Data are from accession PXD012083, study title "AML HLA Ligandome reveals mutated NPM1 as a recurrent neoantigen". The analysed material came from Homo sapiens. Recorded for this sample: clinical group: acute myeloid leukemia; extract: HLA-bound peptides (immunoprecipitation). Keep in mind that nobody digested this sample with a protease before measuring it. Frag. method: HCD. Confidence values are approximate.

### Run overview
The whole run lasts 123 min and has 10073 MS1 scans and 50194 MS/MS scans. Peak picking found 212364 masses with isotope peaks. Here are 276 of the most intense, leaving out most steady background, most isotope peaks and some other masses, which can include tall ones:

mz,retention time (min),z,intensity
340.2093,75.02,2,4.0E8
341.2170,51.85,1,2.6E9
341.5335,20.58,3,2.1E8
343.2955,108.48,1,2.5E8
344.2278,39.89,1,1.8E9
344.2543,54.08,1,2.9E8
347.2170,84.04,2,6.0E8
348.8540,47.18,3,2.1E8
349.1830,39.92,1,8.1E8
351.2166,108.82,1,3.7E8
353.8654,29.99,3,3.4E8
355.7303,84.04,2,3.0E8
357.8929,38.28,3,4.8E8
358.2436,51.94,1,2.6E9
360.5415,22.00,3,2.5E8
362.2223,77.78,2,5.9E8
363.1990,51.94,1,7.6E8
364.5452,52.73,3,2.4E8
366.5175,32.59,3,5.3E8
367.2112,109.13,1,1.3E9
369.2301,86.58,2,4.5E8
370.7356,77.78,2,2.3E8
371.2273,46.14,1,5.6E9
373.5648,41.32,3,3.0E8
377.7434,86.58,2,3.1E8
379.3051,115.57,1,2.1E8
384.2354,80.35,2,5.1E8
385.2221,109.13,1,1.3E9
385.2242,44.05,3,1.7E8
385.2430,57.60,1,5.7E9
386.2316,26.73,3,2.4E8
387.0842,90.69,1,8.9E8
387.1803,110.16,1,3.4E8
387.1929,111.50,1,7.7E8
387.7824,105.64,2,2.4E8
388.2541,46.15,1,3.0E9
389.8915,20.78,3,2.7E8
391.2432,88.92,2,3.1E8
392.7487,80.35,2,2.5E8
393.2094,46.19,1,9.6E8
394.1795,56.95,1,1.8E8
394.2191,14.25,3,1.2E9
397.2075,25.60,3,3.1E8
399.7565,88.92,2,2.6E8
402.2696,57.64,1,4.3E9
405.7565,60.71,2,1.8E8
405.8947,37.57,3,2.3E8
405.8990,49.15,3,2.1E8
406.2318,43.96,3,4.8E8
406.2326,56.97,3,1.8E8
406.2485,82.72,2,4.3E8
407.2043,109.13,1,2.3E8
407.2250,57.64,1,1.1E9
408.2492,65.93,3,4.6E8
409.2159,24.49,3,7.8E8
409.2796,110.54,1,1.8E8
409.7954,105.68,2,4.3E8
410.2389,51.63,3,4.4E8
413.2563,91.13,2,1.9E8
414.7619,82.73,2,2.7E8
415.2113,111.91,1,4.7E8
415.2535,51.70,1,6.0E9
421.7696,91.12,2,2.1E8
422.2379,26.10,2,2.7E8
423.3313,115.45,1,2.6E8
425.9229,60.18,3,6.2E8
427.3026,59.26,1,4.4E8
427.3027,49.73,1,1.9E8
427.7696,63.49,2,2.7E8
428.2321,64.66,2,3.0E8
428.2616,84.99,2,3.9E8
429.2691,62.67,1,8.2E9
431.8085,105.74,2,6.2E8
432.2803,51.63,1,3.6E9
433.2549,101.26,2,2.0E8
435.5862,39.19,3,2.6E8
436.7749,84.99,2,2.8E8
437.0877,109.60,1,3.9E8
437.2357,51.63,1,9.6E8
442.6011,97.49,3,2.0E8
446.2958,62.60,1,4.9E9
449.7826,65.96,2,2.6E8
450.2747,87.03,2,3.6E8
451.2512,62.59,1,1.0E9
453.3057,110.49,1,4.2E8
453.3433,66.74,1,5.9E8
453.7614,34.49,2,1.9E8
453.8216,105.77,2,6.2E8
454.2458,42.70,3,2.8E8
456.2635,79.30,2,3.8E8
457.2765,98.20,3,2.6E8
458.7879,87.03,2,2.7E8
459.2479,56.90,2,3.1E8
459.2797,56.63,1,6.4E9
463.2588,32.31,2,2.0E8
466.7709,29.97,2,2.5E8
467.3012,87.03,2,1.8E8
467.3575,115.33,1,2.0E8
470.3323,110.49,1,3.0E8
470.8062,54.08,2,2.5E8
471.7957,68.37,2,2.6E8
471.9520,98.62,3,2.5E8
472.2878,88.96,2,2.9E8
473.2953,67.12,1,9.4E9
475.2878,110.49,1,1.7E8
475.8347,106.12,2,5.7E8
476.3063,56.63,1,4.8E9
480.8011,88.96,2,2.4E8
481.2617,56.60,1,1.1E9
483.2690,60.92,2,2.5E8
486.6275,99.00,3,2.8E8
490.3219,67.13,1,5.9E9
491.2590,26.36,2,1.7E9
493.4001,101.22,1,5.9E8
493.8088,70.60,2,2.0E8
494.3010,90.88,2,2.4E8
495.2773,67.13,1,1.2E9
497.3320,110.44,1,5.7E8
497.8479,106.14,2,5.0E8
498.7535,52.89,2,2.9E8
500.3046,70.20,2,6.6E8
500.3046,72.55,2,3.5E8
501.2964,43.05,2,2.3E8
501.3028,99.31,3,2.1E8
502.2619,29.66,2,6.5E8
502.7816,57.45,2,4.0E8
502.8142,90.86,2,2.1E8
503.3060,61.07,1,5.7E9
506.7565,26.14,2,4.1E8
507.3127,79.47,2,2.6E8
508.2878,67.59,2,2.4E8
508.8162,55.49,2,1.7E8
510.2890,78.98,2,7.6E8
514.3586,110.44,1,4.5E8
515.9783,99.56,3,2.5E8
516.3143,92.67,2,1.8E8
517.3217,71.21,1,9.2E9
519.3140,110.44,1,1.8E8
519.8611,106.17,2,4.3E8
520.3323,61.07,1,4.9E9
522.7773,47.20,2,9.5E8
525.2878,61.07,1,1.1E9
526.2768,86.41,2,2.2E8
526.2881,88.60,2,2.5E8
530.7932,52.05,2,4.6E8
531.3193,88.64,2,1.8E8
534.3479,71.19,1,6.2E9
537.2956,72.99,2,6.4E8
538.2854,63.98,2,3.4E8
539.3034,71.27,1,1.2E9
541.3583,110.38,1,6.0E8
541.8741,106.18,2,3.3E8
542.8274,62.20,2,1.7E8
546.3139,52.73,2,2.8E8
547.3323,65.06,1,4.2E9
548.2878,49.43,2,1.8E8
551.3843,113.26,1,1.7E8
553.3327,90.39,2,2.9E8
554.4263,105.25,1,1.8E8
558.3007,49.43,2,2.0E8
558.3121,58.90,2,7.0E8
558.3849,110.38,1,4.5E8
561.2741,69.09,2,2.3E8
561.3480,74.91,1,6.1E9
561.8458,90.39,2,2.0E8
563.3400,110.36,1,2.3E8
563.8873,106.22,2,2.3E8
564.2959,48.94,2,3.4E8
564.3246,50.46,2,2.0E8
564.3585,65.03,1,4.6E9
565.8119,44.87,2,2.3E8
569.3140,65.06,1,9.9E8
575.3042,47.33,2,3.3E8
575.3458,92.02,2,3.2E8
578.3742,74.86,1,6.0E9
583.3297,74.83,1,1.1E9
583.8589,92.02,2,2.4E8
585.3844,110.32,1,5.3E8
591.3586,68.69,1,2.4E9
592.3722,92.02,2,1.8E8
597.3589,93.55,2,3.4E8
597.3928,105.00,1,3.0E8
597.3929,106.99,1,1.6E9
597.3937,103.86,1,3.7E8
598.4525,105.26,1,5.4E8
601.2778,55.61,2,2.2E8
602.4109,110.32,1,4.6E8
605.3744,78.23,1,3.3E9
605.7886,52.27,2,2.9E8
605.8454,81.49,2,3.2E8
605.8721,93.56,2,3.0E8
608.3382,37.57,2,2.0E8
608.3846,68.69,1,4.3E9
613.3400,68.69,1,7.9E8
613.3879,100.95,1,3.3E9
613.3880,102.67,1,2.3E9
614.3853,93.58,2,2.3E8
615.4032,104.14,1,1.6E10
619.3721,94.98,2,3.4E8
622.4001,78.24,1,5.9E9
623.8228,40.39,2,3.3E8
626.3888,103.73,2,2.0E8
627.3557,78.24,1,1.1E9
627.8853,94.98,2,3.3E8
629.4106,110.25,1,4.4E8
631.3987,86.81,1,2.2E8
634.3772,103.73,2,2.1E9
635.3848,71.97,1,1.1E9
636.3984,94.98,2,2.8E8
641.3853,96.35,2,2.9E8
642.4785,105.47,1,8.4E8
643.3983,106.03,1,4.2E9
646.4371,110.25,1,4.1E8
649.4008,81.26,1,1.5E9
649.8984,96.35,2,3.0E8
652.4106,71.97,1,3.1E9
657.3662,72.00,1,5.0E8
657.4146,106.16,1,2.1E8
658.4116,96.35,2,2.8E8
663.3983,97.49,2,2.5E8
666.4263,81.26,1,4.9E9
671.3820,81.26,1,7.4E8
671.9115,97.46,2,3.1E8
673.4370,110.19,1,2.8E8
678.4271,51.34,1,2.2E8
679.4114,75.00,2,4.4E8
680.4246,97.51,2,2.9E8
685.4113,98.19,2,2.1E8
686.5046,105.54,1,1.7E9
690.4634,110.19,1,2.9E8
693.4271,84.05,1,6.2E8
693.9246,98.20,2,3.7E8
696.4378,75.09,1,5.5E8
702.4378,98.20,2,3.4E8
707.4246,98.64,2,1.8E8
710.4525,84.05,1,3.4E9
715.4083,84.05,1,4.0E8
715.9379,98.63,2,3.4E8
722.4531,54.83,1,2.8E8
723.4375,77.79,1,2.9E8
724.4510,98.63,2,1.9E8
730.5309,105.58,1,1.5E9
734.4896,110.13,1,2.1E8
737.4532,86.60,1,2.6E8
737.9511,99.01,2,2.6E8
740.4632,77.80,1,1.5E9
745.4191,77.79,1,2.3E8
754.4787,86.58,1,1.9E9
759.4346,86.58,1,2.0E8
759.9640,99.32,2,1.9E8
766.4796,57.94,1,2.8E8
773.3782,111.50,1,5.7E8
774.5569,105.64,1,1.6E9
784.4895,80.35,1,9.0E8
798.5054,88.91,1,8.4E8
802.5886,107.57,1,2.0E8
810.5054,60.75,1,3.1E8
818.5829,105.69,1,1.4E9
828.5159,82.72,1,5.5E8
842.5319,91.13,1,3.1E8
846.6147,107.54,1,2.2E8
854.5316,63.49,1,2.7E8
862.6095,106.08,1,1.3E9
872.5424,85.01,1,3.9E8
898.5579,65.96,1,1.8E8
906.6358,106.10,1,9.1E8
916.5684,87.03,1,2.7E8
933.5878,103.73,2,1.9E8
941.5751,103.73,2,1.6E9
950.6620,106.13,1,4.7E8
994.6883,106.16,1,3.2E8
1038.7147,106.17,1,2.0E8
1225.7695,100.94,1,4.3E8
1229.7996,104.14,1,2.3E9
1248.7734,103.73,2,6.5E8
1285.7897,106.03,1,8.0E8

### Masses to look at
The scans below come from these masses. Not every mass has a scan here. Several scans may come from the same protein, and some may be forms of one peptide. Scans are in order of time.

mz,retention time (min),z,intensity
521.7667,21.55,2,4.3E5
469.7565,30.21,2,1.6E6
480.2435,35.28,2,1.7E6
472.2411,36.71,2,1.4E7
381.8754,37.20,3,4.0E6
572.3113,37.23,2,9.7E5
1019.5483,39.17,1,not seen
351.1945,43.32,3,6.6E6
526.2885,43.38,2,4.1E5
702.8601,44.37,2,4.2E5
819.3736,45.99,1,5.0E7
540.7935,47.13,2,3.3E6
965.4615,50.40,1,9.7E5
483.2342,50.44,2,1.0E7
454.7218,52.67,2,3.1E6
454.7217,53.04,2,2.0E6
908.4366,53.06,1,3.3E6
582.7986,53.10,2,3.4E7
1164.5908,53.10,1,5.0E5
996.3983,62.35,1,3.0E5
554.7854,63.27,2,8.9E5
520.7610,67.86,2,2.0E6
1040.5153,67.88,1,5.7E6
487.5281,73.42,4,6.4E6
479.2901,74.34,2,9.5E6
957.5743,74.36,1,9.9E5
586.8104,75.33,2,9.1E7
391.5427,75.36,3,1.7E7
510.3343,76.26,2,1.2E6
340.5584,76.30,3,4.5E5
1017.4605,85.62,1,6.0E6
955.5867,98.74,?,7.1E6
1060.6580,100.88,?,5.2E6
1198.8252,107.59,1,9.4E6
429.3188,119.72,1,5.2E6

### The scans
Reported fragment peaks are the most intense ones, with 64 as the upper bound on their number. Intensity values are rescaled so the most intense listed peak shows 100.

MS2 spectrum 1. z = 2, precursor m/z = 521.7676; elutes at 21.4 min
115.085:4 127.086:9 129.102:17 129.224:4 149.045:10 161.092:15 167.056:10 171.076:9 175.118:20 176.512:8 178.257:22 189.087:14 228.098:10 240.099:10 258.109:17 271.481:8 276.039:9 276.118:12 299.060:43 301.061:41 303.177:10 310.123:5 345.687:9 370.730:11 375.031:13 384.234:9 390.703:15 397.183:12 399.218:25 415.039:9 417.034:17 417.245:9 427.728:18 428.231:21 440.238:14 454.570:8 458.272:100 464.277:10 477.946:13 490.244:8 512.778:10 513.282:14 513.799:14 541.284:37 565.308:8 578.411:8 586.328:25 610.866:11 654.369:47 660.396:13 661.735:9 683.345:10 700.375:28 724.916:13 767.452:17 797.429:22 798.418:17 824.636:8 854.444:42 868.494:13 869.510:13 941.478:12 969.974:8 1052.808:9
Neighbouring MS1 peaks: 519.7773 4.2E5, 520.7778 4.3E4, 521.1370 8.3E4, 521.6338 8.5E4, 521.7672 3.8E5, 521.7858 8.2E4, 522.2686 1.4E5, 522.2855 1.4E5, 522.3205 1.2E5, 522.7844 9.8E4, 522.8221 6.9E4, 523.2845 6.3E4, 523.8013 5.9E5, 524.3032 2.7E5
Matched peaks:
175.118 y1
458.272 y4
586.328 y5
700.375 y6
797.429 y7
399.218 y7^2
854.444 y8
427.728 y8^2
941.478 y9
189.087 b2
683.345 y6-17
390.703 y7-17^2
171.076 b2-18
228.098 b3-18
161.092 a2
397.183 int(GPNQ)
Leading candidate: TSGPNQPSVR, 99%

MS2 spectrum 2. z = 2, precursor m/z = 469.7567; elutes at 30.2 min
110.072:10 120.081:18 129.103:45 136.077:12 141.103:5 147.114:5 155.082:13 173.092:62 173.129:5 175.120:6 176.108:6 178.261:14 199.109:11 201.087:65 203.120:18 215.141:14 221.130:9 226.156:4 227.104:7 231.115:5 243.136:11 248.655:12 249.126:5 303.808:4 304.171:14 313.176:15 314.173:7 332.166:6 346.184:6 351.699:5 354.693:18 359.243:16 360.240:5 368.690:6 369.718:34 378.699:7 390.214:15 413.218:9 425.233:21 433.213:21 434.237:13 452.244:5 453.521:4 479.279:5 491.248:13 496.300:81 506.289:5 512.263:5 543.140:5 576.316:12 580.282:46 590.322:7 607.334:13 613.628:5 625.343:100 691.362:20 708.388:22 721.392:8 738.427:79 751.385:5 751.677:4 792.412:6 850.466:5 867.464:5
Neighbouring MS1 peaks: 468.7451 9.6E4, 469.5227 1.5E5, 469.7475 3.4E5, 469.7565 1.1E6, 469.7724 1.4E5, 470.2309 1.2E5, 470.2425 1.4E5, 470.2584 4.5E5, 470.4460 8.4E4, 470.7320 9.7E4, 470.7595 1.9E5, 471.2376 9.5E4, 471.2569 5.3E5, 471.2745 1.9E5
Matched peaks:
359.243 y3
496.300 y4
248.655 y4^2
625.343 y5
313.176 y5^2
738.427 y6
369.718 y6^2
867.464 y7
434.237 y7^2
201.087 b2
314.173 b3
580.282 b5
368.690 b6^2
479.279 y4-17
607.334 y5-18
304.171 y5-18^2
721.392 y6-17
425.233 y7-18^2
173.092 a2
215.141 int(EI-28)
243.136 int(EI)
110.072 Imm-H
Leading candidate: AEIEHRAL, 99%

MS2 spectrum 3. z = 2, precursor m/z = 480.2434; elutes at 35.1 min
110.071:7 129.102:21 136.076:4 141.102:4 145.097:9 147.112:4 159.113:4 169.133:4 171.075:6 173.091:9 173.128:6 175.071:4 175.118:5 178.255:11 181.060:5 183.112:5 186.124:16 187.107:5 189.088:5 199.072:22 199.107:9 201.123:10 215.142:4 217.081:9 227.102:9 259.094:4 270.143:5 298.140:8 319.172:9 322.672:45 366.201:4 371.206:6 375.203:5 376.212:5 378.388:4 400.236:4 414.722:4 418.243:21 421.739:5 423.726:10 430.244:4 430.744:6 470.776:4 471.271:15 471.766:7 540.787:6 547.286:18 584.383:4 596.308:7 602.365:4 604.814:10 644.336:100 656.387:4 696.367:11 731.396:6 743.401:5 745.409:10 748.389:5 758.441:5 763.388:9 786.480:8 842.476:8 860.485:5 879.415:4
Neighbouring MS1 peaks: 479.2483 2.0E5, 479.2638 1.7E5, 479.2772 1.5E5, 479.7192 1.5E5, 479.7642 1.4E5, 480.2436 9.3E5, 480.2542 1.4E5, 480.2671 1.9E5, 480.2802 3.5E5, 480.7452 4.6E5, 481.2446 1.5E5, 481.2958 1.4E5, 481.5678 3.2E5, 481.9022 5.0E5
Matched peaks:
175.118 y1
319.172 y3
418.243 y4
547.286 y5
644.336 y6
322.672 y6^2
743.401 y7
217.081 b2
199.072 b2-18
298.140 b3-18
189.088 a2
159.113 int(SV-28)
187.107 int(SV)
199.107 int(PE-28)
227.102 int(PE)
Leading candidate: ESVPEVGSR, 99%

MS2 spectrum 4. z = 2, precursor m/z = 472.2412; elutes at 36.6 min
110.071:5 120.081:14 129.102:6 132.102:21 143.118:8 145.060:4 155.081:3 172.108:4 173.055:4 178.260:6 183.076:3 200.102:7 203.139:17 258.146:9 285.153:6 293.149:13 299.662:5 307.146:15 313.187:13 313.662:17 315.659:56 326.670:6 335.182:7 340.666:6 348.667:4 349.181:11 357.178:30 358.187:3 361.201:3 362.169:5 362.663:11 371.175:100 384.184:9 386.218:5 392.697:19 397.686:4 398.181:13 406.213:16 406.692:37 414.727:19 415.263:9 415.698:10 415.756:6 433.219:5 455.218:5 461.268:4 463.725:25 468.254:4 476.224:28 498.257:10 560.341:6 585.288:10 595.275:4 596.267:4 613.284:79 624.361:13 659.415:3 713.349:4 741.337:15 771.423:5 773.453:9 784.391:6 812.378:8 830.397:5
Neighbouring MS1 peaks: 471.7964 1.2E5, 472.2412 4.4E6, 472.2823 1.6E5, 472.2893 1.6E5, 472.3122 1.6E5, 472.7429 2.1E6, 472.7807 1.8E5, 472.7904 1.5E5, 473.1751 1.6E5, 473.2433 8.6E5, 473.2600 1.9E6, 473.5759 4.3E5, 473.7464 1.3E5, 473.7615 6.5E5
Matched peaks:
132.102 y1
203.139 y2
468.254 y4
624.361 y5
771.423 y6
386.218 y6^2
414.727 y7^2
173.055 b2
476.224 b4
613.284 b5
307.146 b5^2
741.337 b6
371.175 b6^2
812.378 b7
406.692 b7^2
313.187 y3-18
406.213 y7-17^2
595.275 b5-18
596.267 b5-17
362.169 b6-18^2
362.663 b6-17^2
397.686 b7-18^2
398.181 b7-17^2
145.060 a2
585.288 a5
713.349 a6
463.725 p-17^2
172.108 int(QA-28)
200.102 int(QA)
498.257 int(GFRH)
110.071 Imm-H
120.081 Imm-F
Leading candidate: DGFRHQAL, 99%

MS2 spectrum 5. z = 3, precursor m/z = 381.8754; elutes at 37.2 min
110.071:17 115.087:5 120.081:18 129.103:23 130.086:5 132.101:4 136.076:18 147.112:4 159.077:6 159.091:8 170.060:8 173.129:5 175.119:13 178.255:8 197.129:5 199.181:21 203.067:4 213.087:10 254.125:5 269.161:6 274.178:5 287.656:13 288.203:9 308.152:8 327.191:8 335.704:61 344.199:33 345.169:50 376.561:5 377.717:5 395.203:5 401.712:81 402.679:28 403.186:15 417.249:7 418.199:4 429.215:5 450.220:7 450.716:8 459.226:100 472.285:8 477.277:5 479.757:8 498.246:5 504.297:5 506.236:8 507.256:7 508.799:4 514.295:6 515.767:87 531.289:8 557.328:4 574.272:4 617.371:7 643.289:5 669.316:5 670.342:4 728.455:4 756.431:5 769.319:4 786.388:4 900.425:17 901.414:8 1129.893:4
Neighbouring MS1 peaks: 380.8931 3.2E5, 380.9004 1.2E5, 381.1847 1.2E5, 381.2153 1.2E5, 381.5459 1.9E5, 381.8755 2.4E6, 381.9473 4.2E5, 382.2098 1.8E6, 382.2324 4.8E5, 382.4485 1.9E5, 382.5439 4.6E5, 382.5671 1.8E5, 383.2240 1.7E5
Matched peaks:
132.101 y1
417.249 y3
531.289 y4
344.199 y5^2
401.712 y6^2
459.226 y7^2
515.767 y8^2
900.425 y7-17
450.220 y7-18^2
450.716 y7-17^2
507.256 y8-17^2
498.246 b8-17^2
199.181 a2
Leading candidate: IIDDRNREL, 99%

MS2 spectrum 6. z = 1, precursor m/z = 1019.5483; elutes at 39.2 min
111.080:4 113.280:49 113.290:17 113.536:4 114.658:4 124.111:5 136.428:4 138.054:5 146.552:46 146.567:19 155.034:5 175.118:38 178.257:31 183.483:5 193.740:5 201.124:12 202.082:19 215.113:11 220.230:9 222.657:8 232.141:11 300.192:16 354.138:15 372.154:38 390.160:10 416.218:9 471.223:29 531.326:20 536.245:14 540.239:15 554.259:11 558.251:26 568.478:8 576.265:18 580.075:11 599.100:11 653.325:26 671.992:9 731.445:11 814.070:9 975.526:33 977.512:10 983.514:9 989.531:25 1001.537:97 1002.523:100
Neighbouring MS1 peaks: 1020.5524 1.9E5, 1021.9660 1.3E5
Matched peaks:
175.118 y1
232.141 y2
531.326 y5
731.445 y7
202.082 b2
390.160 b4
576.265 b6
471.223 b5-18
558.251 b6-18
1001.537 p-18
1002.523 p-17
201.124 int(TV)
300.192 int(VSI)
Leading candidate: NSSTVSIVGR, 99%

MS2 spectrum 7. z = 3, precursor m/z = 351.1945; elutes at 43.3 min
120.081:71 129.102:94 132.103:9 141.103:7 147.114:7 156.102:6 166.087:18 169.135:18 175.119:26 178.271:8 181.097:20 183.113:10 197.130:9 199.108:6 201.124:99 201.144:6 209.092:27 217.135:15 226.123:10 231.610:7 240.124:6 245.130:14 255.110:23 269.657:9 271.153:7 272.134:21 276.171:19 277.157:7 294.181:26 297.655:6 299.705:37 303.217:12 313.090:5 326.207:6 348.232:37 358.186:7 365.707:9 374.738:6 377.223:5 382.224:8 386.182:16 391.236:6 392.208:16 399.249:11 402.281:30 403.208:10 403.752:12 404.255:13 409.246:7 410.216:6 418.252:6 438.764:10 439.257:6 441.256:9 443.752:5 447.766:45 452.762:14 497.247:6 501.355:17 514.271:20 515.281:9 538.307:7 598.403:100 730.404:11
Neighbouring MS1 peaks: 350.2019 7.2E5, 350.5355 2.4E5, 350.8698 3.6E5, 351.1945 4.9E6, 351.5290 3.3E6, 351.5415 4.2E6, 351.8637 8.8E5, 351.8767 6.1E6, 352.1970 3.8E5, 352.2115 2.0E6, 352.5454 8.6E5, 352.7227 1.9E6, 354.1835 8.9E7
Matched peaks:
166.087 y1
294.181 y2
441.256 y3
538.307 y4
269.657 y4^2
272.134 b2
386.182 b3
514.271 b4
443.752 b7^2
276.171 y2-18
277.157 y2-17
255.110 b2-17
497.247 b4-17
297.655 b5-17^2
358.186 a3
399.249 int(RNK)
120.081 Imm-F
Leading candidate: DRNKPFKF, 99%

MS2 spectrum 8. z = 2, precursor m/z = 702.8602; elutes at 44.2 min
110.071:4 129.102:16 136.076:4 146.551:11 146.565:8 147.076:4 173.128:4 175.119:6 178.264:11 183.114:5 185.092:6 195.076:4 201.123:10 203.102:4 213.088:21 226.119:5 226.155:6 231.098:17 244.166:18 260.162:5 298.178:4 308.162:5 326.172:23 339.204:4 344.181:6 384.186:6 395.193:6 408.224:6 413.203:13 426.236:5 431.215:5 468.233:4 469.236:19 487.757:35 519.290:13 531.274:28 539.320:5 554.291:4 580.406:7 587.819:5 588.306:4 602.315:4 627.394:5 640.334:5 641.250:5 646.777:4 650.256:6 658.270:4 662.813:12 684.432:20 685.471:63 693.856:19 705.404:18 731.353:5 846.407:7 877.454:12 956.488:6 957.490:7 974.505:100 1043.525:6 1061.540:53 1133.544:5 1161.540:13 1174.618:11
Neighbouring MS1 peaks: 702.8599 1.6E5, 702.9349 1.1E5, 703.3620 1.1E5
Matched peaks:
244.166 y2
705.404 y6
877.454 y8
974.505 y9
487.757 y9^2
1061.540 y10
531.274 y10^2
1174.618 y11
587.819 y11^2
231.098 b2
344.181 b3
431.215 b4
129.102 y1-18
226.155 y2-18
956.488 y9-18
957.490 y9-17
1043.525 y10-18
213.088 b2-18
326.172 b3-18
413.203 b4-18
203.102 a2
693.856 p-18^2
173.128 int(IS-28)
183.114 int(IS-18)
185.092 int(SP)
201.123 int(IS)
298.178 int(ISP)
Leading candidate: ETISPGDGRTFPK, 99%

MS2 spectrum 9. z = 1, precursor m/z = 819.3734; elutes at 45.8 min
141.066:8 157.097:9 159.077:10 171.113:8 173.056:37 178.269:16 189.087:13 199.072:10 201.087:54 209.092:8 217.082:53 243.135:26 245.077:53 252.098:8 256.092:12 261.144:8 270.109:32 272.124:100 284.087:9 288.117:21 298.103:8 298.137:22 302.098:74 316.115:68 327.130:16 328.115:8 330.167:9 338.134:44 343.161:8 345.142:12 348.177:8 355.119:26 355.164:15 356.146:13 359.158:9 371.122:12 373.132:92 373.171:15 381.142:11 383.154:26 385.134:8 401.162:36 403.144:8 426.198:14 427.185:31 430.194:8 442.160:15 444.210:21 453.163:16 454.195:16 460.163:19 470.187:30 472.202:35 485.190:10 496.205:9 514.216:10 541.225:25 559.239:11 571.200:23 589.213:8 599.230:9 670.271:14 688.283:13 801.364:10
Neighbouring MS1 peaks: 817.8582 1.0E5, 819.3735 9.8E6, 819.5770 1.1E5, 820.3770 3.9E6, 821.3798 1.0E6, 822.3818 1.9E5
Matched peaks:
261.144 y2
348.177 y3
157.097 b2
272.124 b3
401.162 b4
472.202 b5
559.239 b6
688.283 b7
243.135 y2-18
330.167 y3-18
383.154 b4-18
454.195 b5-18
541.225 b6-18
670.271 b7-18
373.171 a4
444.210 a5
801.364 p-18
270.109 int(EAS-18)
284.087 int(GDE-18)
288.117 int(EAS)
298.103 int(DEA-18)
302.098 int(GDE)
316.115 int(DEA)
403.144 int(DEAS)
Leading candidate: VGDEASEL, 99%

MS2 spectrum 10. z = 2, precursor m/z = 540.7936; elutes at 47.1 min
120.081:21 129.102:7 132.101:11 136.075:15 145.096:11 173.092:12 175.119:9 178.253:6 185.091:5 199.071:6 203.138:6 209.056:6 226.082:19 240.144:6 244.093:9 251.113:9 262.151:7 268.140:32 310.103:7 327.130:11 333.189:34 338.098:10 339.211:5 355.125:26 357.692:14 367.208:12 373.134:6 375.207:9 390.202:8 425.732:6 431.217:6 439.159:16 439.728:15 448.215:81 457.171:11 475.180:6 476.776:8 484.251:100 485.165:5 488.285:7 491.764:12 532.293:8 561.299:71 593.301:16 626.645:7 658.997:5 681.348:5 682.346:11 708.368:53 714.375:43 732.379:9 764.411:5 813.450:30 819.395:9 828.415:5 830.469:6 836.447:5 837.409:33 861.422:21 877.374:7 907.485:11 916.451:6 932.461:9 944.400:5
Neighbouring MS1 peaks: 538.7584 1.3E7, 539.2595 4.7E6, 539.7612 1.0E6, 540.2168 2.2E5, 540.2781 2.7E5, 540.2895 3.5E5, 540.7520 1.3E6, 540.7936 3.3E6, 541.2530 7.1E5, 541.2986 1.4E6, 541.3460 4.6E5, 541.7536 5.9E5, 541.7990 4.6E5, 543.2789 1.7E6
Matched peaks:
132.101 y1
203.138 y2
488.285 y4
714.375 y6
357.692 y6^2
813.450 y7
268.140 b2
367.208 b3
593.301 b5
375.207 b6^2
439.728 b7^2
251.113 b2-17
732.379 b6-17
861.422 b7-17
431.217 b7-17^2
932.461 b8-17
240.144 a2
339.211 a3
Leading candidate: [Gln->pyro-Glu]-QRVPEREAL, 99%

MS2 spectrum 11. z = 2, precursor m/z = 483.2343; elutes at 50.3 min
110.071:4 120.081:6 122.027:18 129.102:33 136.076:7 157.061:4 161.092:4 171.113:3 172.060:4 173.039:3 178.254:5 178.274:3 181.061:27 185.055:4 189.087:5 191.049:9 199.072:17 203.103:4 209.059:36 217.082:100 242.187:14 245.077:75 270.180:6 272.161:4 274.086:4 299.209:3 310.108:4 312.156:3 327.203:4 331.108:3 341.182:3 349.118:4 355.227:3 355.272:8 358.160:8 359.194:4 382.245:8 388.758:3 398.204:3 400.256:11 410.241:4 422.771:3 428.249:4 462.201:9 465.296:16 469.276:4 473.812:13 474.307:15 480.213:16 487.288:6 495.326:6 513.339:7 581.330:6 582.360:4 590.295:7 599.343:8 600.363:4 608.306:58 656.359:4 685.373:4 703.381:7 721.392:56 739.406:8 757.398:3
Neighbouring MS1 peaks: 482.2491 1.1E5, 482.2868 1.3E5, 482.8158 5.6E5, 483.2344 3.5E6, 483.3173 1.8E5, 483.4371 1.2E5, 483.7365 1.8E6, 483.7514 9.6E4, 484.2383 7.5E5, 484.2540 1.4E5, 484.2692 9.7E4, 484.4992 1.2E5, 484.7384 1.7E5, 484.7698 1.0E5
Matched peaks:
122.027 y1
209.059 y2
310.108 y3
480.213 y5
608.306 y6
721.392 y7
245.077 b2
358.160 b3
599.343 b5
656.359 b6
757.398 b7
191.049 y2-18
349.118 y4-18
462.201 y5-18
590.295 y6-18
703.381 y7-18
581.330 b5-18
739.406 b7-18
217.082 a2
161.092 int(TS-28)
171.113 int(IG)
189.087 int(TS)
242.187 int(IK)
272.161 int(IGT)
299.209 int(KIG)
355.272 int(IKI)
359.194 int(IGTS)
400.256 int(KIGT)
Leading candidate: DEIKIGTSC, 99%

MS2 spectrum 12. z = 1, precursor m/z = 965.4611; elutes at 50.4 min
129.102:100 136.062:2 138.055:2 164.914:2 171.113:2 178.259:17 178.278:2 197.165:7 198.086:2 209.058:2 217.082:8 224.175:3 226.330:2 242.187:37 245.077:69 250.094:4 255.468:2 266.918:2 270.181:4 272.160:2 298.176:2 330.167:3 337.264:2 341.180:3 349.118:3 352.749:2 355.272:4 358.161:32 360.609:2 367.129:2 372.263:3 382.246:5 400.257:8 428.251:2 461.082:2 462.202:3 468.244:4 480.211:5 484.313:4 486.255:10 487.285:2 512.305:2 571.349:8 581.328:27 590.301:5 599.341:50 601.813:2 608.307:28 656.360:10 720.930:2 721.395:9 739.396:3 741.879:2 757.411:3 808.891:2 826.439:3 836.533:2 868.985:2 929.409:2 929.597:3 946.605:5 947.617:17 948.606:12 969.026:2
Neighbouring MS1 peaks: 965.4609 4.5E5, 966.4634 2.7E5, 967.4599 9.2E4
Same neutral mass as scan 11, in a different charge state and at about the same time. Recurring here: scan 11's b3, b5, b6, b7, y2, y5, y6 and y7.
Matched peaks:
209.058 y2
367.129 y4
480.211 y5
608.307 y6
721.395 y7
245.077 b2
358.161 b3
486.255 b4
599.341 b5
656.360 b6
757.411 b7
349.118 y4-18
462.202 y5-18
590.301 y6-18
468.244 b4-18
581.328 b5-18
739.396 b7-18
826.439 b8-18
217.082 a2
330.167 a3
571.349 a5
171.113 int(IG)
242.187 int(IK)
272.160 int(IGT)
355.272 int(IKI)
400.257 int(KIGT)
484.313 int(EIKI)
Leading candidate: DEIKIGTSC, 99%

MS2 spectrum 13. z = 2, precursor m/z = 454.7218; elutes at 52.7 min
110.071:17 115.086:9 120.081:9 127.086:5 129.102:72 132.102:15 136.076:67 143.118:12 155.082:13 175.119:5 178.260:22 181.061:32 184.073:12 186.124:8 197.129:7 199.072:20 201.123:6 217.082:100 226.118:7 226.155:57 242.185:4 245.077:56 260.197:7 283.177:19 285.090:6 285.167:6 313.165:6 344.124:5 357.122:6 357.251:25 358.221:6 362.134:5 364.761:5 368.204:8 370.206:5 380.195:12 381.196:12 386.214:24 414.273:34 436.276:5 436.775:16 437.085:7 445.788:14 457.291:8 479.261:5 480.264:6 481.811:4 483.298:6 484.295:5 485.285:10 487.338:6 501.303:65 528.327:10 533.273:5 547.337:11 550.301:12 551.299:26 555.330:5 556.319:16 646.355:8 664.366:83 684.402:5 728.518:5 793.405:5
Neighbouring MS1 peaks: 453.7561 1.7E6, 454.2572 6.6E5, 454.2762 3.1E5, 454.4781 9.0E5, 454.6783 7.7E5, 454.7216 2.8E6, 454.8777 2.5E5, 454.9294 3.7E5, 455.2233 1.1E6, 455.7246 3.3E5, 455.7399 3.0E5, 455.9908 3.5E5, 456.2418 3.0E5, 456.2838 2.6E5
Matched peaks:
132.102 y1
260.197 y2
357.251 y3
414.273 y4
501.303 y5
664.366 y6
793.405 y7
245.077 b2
242.185 y2-18
646.355 y6-18
217.082 a2
127.086 int(GP-28)
155.082 int(GP)
226.155 int(PK)
283.177 int(GPK)
370.206 int(SGPK)
136.076 Imm-Y
Leading candidate: DEYSGPKL, 99%

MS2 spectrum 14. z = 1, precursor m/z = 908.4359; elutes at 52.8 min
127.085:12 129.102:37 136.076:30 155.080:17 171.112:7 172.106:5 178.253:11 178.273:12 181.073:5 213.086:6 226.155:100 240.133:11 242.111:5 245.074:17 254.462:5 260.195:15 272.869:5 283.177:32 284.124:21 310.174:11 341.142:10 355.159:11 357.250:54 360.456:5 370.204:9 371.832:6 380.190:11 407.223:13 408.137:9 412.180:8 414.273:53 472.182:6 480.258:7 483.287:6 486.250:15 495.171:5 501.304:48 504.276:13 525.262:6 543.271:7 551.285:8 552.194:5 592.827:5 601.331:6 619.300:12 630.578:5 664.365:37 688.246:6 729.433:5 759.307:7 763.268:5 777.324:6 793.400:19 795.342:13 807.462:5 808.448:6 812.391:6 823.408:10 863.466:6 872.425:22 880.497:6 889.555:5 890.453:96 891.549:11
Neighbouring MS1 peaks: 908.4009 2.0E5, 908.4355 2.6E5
Same neutral mass as scan 13, at another charge and at about the same time. Recurring here: scan 13's b2, y2, y3, y4, y5, y6 and y7.
Matched peaks:
260.195 y2
357.250 y3
414.273 y4
501.304 y5
664.365 y6
793.400 y7
245.074 b2
408.137 b3
495.171 b4
552.194 b5
483.287 y5-18
242.111 int(SGP)
283.177 int(GPK)
136.076 Imm-Y
Leading candidate: DEYSGPKL, 99%

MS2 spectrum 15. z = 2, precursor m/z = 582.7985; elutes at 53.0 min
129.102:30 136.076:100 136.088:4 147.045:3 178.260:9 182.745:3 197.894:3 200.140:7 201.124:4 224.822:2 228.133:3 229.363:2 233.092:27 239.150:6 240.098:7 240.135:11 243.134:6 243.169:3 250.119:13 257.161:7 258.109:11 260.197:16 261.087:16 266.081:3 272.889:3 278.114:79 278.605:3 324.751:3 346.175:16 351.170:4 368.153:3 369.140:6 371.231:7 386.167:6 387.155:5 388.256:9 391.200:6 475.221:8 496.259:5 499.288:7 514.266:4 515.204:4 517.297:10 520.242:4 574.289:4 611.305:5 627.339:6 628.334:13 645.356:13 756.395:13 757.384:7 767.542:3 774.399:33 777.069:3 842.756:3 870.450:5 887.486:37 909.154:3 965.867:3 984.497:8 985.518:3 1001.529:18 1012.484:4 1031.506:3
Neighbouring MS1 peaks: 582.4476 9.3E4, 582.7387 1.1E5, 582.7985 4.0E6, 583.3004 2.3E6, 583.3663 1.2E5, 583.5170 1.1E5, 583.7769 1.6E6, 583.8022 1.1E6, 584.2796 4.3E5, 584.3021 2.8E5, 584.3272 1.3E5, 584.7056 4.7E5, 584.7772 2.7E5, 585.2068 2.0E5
Matched peaks:
260.197 y2
388.256 y3
517.297 y4
645.356 y5
774.399 y6
887.486 y7
1001.529 y8
278.114 b2
391.200 b3
520.242 b4
243.169 y2-17
371.231 y3-17
499.288 y4-18
627.339 y5-18
628.334 y5-17
756.395 y6-18
757.384 y6-17
870.450 y7-17
984.497 y8-17
261.087 b2-17
250.119 a2
574.289 p-17^2
200.140 int(NI-28)
228.133 int(NI)
240.098 int(EQ-18)
243.134 int(IE)
257.161 int(QK)
258.109 int(EQ)
386.167 int(QEQ)
514.266 int(QEQK)
136.076 Imm-Y
Leading candidate: YNIEQEQKL, 99%

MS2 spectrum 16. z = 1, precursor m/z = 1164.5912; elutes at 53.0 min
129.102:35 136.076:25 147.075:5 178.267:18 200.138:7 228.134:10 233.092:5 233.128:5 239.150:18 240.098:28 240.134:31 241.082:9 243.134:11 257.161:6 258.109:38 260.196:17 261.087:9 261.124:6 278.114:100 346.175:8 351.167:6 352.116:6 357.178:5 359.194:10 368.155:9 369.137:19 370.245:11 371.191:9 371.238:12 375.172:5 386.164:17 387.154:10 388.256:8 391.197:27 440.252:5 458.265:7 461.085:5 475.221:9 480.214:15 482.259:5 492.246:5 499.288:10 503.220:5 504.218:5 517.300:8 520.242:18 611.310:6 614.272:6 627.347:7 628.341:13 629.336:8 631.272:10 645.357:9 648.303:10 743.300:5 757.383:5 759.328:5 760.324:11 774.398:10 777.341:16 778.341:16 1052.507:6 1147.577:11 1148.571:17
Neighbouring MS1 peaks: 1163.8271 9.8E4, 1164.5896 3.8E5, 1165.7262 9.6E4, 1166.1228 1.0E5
Same neutral mass as scan 15, at another charge and at about the same time. Shared peaks include that scan's b2, b3, b4, y2, y3, y4, y5 and y6.
Matched peaks:
260.196 y2
388.256 y3
517.300 y4
645.357 y5
774.398 y6
278.114 b2
391.197 b3
520.242 b4
648.303 b5
777.341 b6
370.245 y3-18
499.288 y4-18
627.347 y5-18
503.220 b4-17
631.272 b5-17
759.328 b6-18
492.246 a4
357.178 int(NIE)
371.191 int(IEQ)
387.154 int(EQE)
136.076 Imm-Y
Leading candidate: YNIEQEQKL, 99%

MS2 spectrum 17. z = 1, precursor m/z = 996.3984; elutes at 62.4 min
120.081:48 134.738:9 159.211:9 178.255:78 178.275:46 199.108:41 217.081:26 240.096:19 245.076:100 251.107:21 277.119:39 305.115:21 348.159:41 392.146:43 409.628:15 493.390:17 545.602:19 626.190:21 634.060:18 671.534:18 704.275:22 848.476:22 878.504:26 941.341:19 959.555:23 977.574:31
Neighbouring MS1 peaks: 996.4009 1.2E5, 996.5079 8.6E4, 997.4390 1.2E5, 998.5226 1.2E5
Matched peaks:
251.107 y2
348.159 y3
245.076 b2
392.146 b3
217.081 a2
120.081 Imm-F
Leading candidate: DEFEQPTM, 95%

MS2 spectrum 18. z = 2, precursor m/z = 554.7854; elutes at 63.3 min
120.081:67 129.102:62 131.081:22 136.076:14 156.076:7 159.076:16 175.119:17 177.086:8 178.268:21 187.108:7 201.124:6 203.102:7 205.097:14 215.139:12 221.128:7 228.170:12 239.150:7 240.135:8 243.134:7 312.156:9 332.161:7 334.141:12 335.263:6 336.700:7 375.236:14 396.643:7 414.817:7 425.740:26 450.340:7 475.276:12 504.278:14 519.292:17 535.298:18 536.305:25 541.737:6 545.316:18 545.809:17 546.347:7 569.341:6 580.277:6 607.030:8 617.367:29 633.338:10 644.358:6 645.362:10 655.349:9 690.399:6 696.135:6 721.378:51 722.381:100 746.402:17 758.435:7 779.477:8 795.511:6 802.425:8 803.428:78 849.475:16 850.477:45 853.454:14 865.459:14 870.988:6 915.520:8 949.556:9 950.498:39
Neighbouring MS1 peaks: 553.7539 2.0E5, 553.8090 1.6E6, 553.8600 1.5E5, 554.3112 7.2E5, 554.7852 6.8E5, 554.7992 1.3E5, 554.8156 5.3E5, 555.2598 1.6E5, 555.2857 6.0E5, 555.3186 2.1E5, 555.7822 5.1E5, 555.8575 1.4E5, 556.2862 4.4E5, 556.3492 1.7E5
Matched peaks:
175.119 y1
375.236 y3
504.278 y4
617.367 y5
746.402 y6
803.428 y7
950.498 y8
159.076 b2
131.081 a2
334.141 int(FGE)
120.081 Imm-F
Leading candidate: SAFGEIETVR, 99%

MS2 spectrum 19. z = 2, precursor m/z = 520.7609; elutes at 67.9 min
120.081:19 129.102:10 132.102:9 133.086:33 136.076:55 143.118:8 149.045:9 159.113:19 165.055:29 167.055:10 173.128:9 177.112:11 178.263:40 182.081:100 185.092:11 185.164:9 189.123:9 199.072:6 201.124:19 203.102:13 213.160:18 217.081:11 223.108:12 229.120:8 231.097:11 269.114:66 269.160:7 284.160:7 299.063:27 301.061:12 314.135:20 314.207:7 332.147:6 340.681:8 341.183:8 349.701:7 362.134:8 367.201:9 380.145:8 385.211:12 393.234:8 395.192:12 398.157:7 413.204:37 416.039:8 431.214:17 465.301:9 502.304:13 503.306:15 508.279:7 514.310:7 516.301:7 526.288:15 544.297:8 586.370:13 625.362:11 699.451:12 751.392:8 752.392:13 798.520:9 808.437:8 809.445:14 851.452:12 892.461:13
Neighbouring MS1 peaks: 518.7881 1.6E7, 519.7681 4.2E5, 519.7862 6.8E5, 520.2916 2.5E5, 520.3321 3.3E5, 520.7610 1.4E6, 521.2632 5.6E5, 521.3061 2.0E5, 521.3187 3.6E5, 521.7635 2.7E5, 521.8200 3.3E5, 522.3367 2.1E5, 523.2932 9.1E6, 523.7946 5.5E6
Matched peaks:
182.081 y1
269.114 y2
398.157 y3
231.097 b2
332.147 b3
431.214 b4
544.297 b5
380.145 y3-18
314.135 b3-18
413.204 b4-18
526.288 b5-18
625.362 b6-18
203.102 a2
516.301 a5
314.207 int(TVL)
136.076 Imm-Y
Leading candidate: ETTVLVESY, 99%

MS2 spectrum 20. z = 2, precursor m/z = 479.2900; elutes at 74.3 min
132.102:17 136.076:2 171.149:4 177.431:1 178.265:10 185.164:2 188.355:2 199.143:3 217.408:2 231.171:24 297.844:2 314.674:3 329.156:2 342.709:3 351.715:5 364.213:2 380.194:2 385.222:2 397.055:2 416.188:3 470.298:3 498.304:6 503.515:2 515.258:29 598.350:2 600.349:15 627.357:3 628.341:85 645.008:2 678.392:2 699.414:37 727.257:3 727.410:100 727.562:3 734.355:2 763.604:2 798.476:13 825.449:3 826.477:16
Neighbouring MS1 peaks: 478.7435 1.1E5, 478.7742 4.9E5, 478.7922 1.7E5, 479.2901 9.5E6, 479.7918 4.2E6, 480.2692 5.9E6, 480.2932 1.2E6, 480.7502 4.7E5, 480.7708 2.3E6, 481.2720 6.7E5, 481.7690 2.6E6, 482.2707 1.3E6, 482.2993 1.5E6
Matched peaks:
132.102 y1
231.171 y2
329.156 b3
416.188 b4
515.258 b5
628.341 b6
314.674 b6^2
727.410 b7
826.477 b8
600.349 a6
699.414 a7
171.149 int(VV-28)
199.143 int(VV)
Leading candidate: RGDSVIVVL, 99%

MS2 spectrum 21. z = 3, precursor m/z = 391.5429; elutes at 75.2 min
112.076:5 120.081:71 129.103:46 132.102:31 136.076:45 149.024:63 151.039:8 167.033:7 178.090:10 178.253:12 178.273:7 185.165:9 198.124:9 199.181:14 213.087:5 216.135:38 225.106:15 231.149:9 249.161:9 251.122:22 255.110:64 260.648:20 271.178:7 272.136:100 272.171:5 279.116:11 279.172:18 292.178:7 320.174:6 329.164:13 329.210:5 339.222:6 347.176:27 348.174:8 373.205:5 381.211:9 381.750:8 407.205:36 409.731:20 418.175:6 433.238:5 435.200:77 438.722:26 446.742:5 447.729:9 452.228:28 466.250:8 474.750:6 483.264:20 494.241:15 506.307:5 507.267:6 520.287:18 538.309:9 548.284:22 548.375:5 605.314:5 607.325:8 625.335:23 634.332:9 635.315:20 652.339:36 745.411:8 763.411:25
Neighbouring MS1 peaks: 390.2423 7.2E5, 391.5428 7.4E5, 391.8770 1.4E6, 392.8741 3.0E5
Matched peaks:
132.102 y1
279.172 y2
538.309 y4
625.335 y5
272.136 b2
435.200 b3
548.284 b4
635.315 b5
763.411 b6
447.729 b7^2
607.325 y5-18
520.287 y8-18^2
255.110 b2-17
418.175 b3-17
373.205 b6-18^2
438.722 b7-18^2
407.205 a3
198.124 int(SK-18)
216.135 int(SK)
251.122 int(MF-28)
279.116 int(MF)
292.178 int(RY-28)
320.174 int(RY)
329.164 int(SKM-18)
347.176 int(SKM)
494.241 int(SKMF)
120.081 Imm-F
136.076 Imm-Y
Leading candidate: DRYISKMFL, 99%

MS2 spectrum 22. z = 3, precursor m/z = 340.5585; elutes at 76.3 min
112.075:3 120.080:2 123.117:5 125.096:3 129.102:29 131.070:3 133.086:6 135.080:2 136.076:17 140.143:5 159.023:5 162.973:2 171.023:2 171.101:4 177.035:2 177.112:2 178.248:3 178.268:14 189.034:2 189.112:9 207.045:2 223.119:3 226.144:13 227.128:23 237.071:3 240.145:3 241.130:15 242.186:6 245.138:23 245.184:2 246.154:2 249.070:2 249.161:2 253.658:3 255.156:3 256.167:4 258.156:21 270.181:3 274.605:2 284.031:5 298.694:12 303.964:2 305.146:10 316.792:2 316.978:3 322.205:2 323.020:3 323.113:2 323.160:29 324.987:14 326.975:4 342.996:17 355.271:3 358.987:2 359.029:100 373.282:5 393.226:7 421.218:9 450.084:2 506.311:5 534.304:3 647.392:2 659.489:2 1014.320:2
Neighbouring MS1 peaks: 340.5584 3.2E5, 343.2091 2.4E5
Matched peaks:
245.184 y2
373.282 y3
258.156 b2
421.218 b3
534.304 b4
647.392 b5
355.271 y3-18
240.145 b2-18
241.130 b2-17
393.226 a3
506.311 a4
136.076 Imm-Y
Leading candidate: TRYLIKLL, 99%

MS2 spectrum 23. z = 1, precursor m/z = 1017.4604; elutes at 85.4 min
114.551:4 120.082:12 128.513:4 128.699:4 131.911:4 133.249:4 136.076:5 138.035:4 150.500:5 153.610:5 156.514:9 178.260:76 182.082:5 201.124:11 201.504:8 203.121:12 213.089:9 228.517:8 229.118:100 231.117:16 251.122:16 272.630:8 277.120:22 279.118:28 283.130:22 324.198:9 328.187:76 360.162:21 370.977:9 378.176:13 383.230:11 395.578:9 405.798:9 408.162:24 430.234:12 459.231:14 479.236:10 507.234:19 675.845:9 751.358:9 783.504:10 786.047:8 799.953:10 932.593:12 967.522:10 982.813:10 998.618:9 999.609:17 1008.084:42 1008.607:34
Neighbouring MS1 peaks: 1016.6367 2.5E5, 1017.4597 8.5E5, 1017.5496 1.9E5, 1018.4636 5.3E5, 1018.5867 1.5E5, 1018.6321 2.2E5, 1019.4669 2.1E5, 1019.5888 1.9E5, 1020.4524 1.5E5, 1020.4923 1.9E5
Matched peaks:
182.082 y1
283.130 y2
229.118 b2
328.187 b3
459.231 b4
201.124 a2
360.162 int(EVM)
408.162 int(MFE)
120.082 Imm-F
136.076 Imm-Y
Leading candidate: VEVMFETY, 98%

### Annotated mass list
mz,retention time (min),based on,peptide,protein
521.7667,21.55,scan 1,TSGPNQPSVR,YBX3
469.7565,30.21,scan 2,AEIEHRAL,GMIP
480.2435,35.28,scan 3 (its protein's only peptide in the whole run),ESVPEVGSR,MILR1 (rests on one peptide)
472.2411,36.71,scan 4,DGFRHQAL,FIBP
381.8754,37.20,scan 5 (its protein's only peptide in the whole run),IIDDRNREL,PRDX6 (rests on one peptide)
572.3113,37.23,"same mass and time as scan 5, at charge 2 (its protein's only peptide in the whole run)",IIDDRNREL,PRDX6 (rests on one peptide)
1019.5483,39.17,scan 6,NSSTVSIVGR,DMXL2
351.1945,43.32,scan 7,DRNKPFKF,FKBP1A (or a close relative)
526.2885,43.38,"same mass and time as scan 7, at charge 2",DRNKPFKF,FKBP1A (or a close relative)
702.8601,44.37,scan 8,ETISPGDGRTFPK,FKBP1A (or a close relative)
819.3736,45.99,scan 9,VGDEASEL,ACTR2
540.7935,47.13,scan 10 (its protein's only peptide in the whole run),[Gln->pyro-Glu]-QRVPEREAL,ACSF2 (rests on one peptide)
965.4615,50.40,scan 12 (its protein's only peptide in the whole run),DEIKIGTSC,CHORDC1 (rests on one peptide)
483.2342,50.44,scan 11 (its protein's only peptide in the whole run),DEIKIGTSC,CHORDC1 (rests on one peptide)
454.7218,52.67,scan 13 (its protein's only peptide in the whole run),DEYSGPKL,PPP5C (rests on one peptide)
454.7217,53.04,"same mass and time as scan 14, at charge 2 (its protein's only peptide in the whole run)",DEYSGPKL,PPP5C (rests on one peptide)
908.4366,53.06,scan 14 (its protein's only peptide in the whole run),DEYSGPKL,PPP5C (rests on one peptide)
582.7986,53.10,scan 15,YNIEQEQKL,ACTR2
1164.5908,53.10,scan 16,YNIEQEQKL,ACTR2
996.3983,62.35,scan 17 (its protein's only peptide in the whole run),DEFEQPTM,ELOA (rests on one peptide)
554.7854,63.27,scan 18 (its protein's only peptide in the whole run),SAFGEIETVR,RFXANK (rests on one peptide)
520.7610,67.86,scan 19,ETTVLVESY,ACTR2
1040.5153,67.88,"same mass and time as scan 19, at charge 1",ETTVLVESY,ACTR2
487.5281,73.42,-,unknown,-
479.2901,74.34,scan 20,RGDSVIVVL,SNRPD2
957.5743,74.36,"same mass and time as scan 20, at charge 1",RGDSVIVVL,SNRPD2
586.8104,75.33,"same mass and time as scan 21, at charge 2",DRYISKMFL,SNRPD2
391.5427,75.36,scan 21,DRYISKMFL,SNRPD2
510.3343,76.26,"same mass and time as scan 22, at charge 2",TRYLIKLL,ACTR2
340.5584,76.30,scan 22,TRYLIKLL,ACTR2
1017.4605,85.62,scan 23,VEVMFETY,ACTR2
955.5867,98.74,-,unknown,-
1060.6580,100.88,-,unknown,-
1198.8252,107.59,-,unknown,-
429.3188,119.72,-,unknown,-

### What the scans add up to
- Scans 7 and 8: 2 peptides of Peptidyl-prolyl cis-trans isomerase FKBP1A (FKBP1A, P62942). These scans cover residues 6-18 and 42-49 of its 108 residues. Each could also come from a close relative.
- Scans 9, 15, 16, 19, 22 and 23: 5 peptides of Actin-related protein 2 (ACTR2, P61160). These scans cover residues 57-64, 124-131, 190-197, 225-233 and 236-244 of its 394 residues.
- Scans 20 and 21: 2 peptides of Small nuclear ribonucleoprotein Sm D2 (SNRPD2, P62316). These scans cover residues 93-110 of its 118 residues.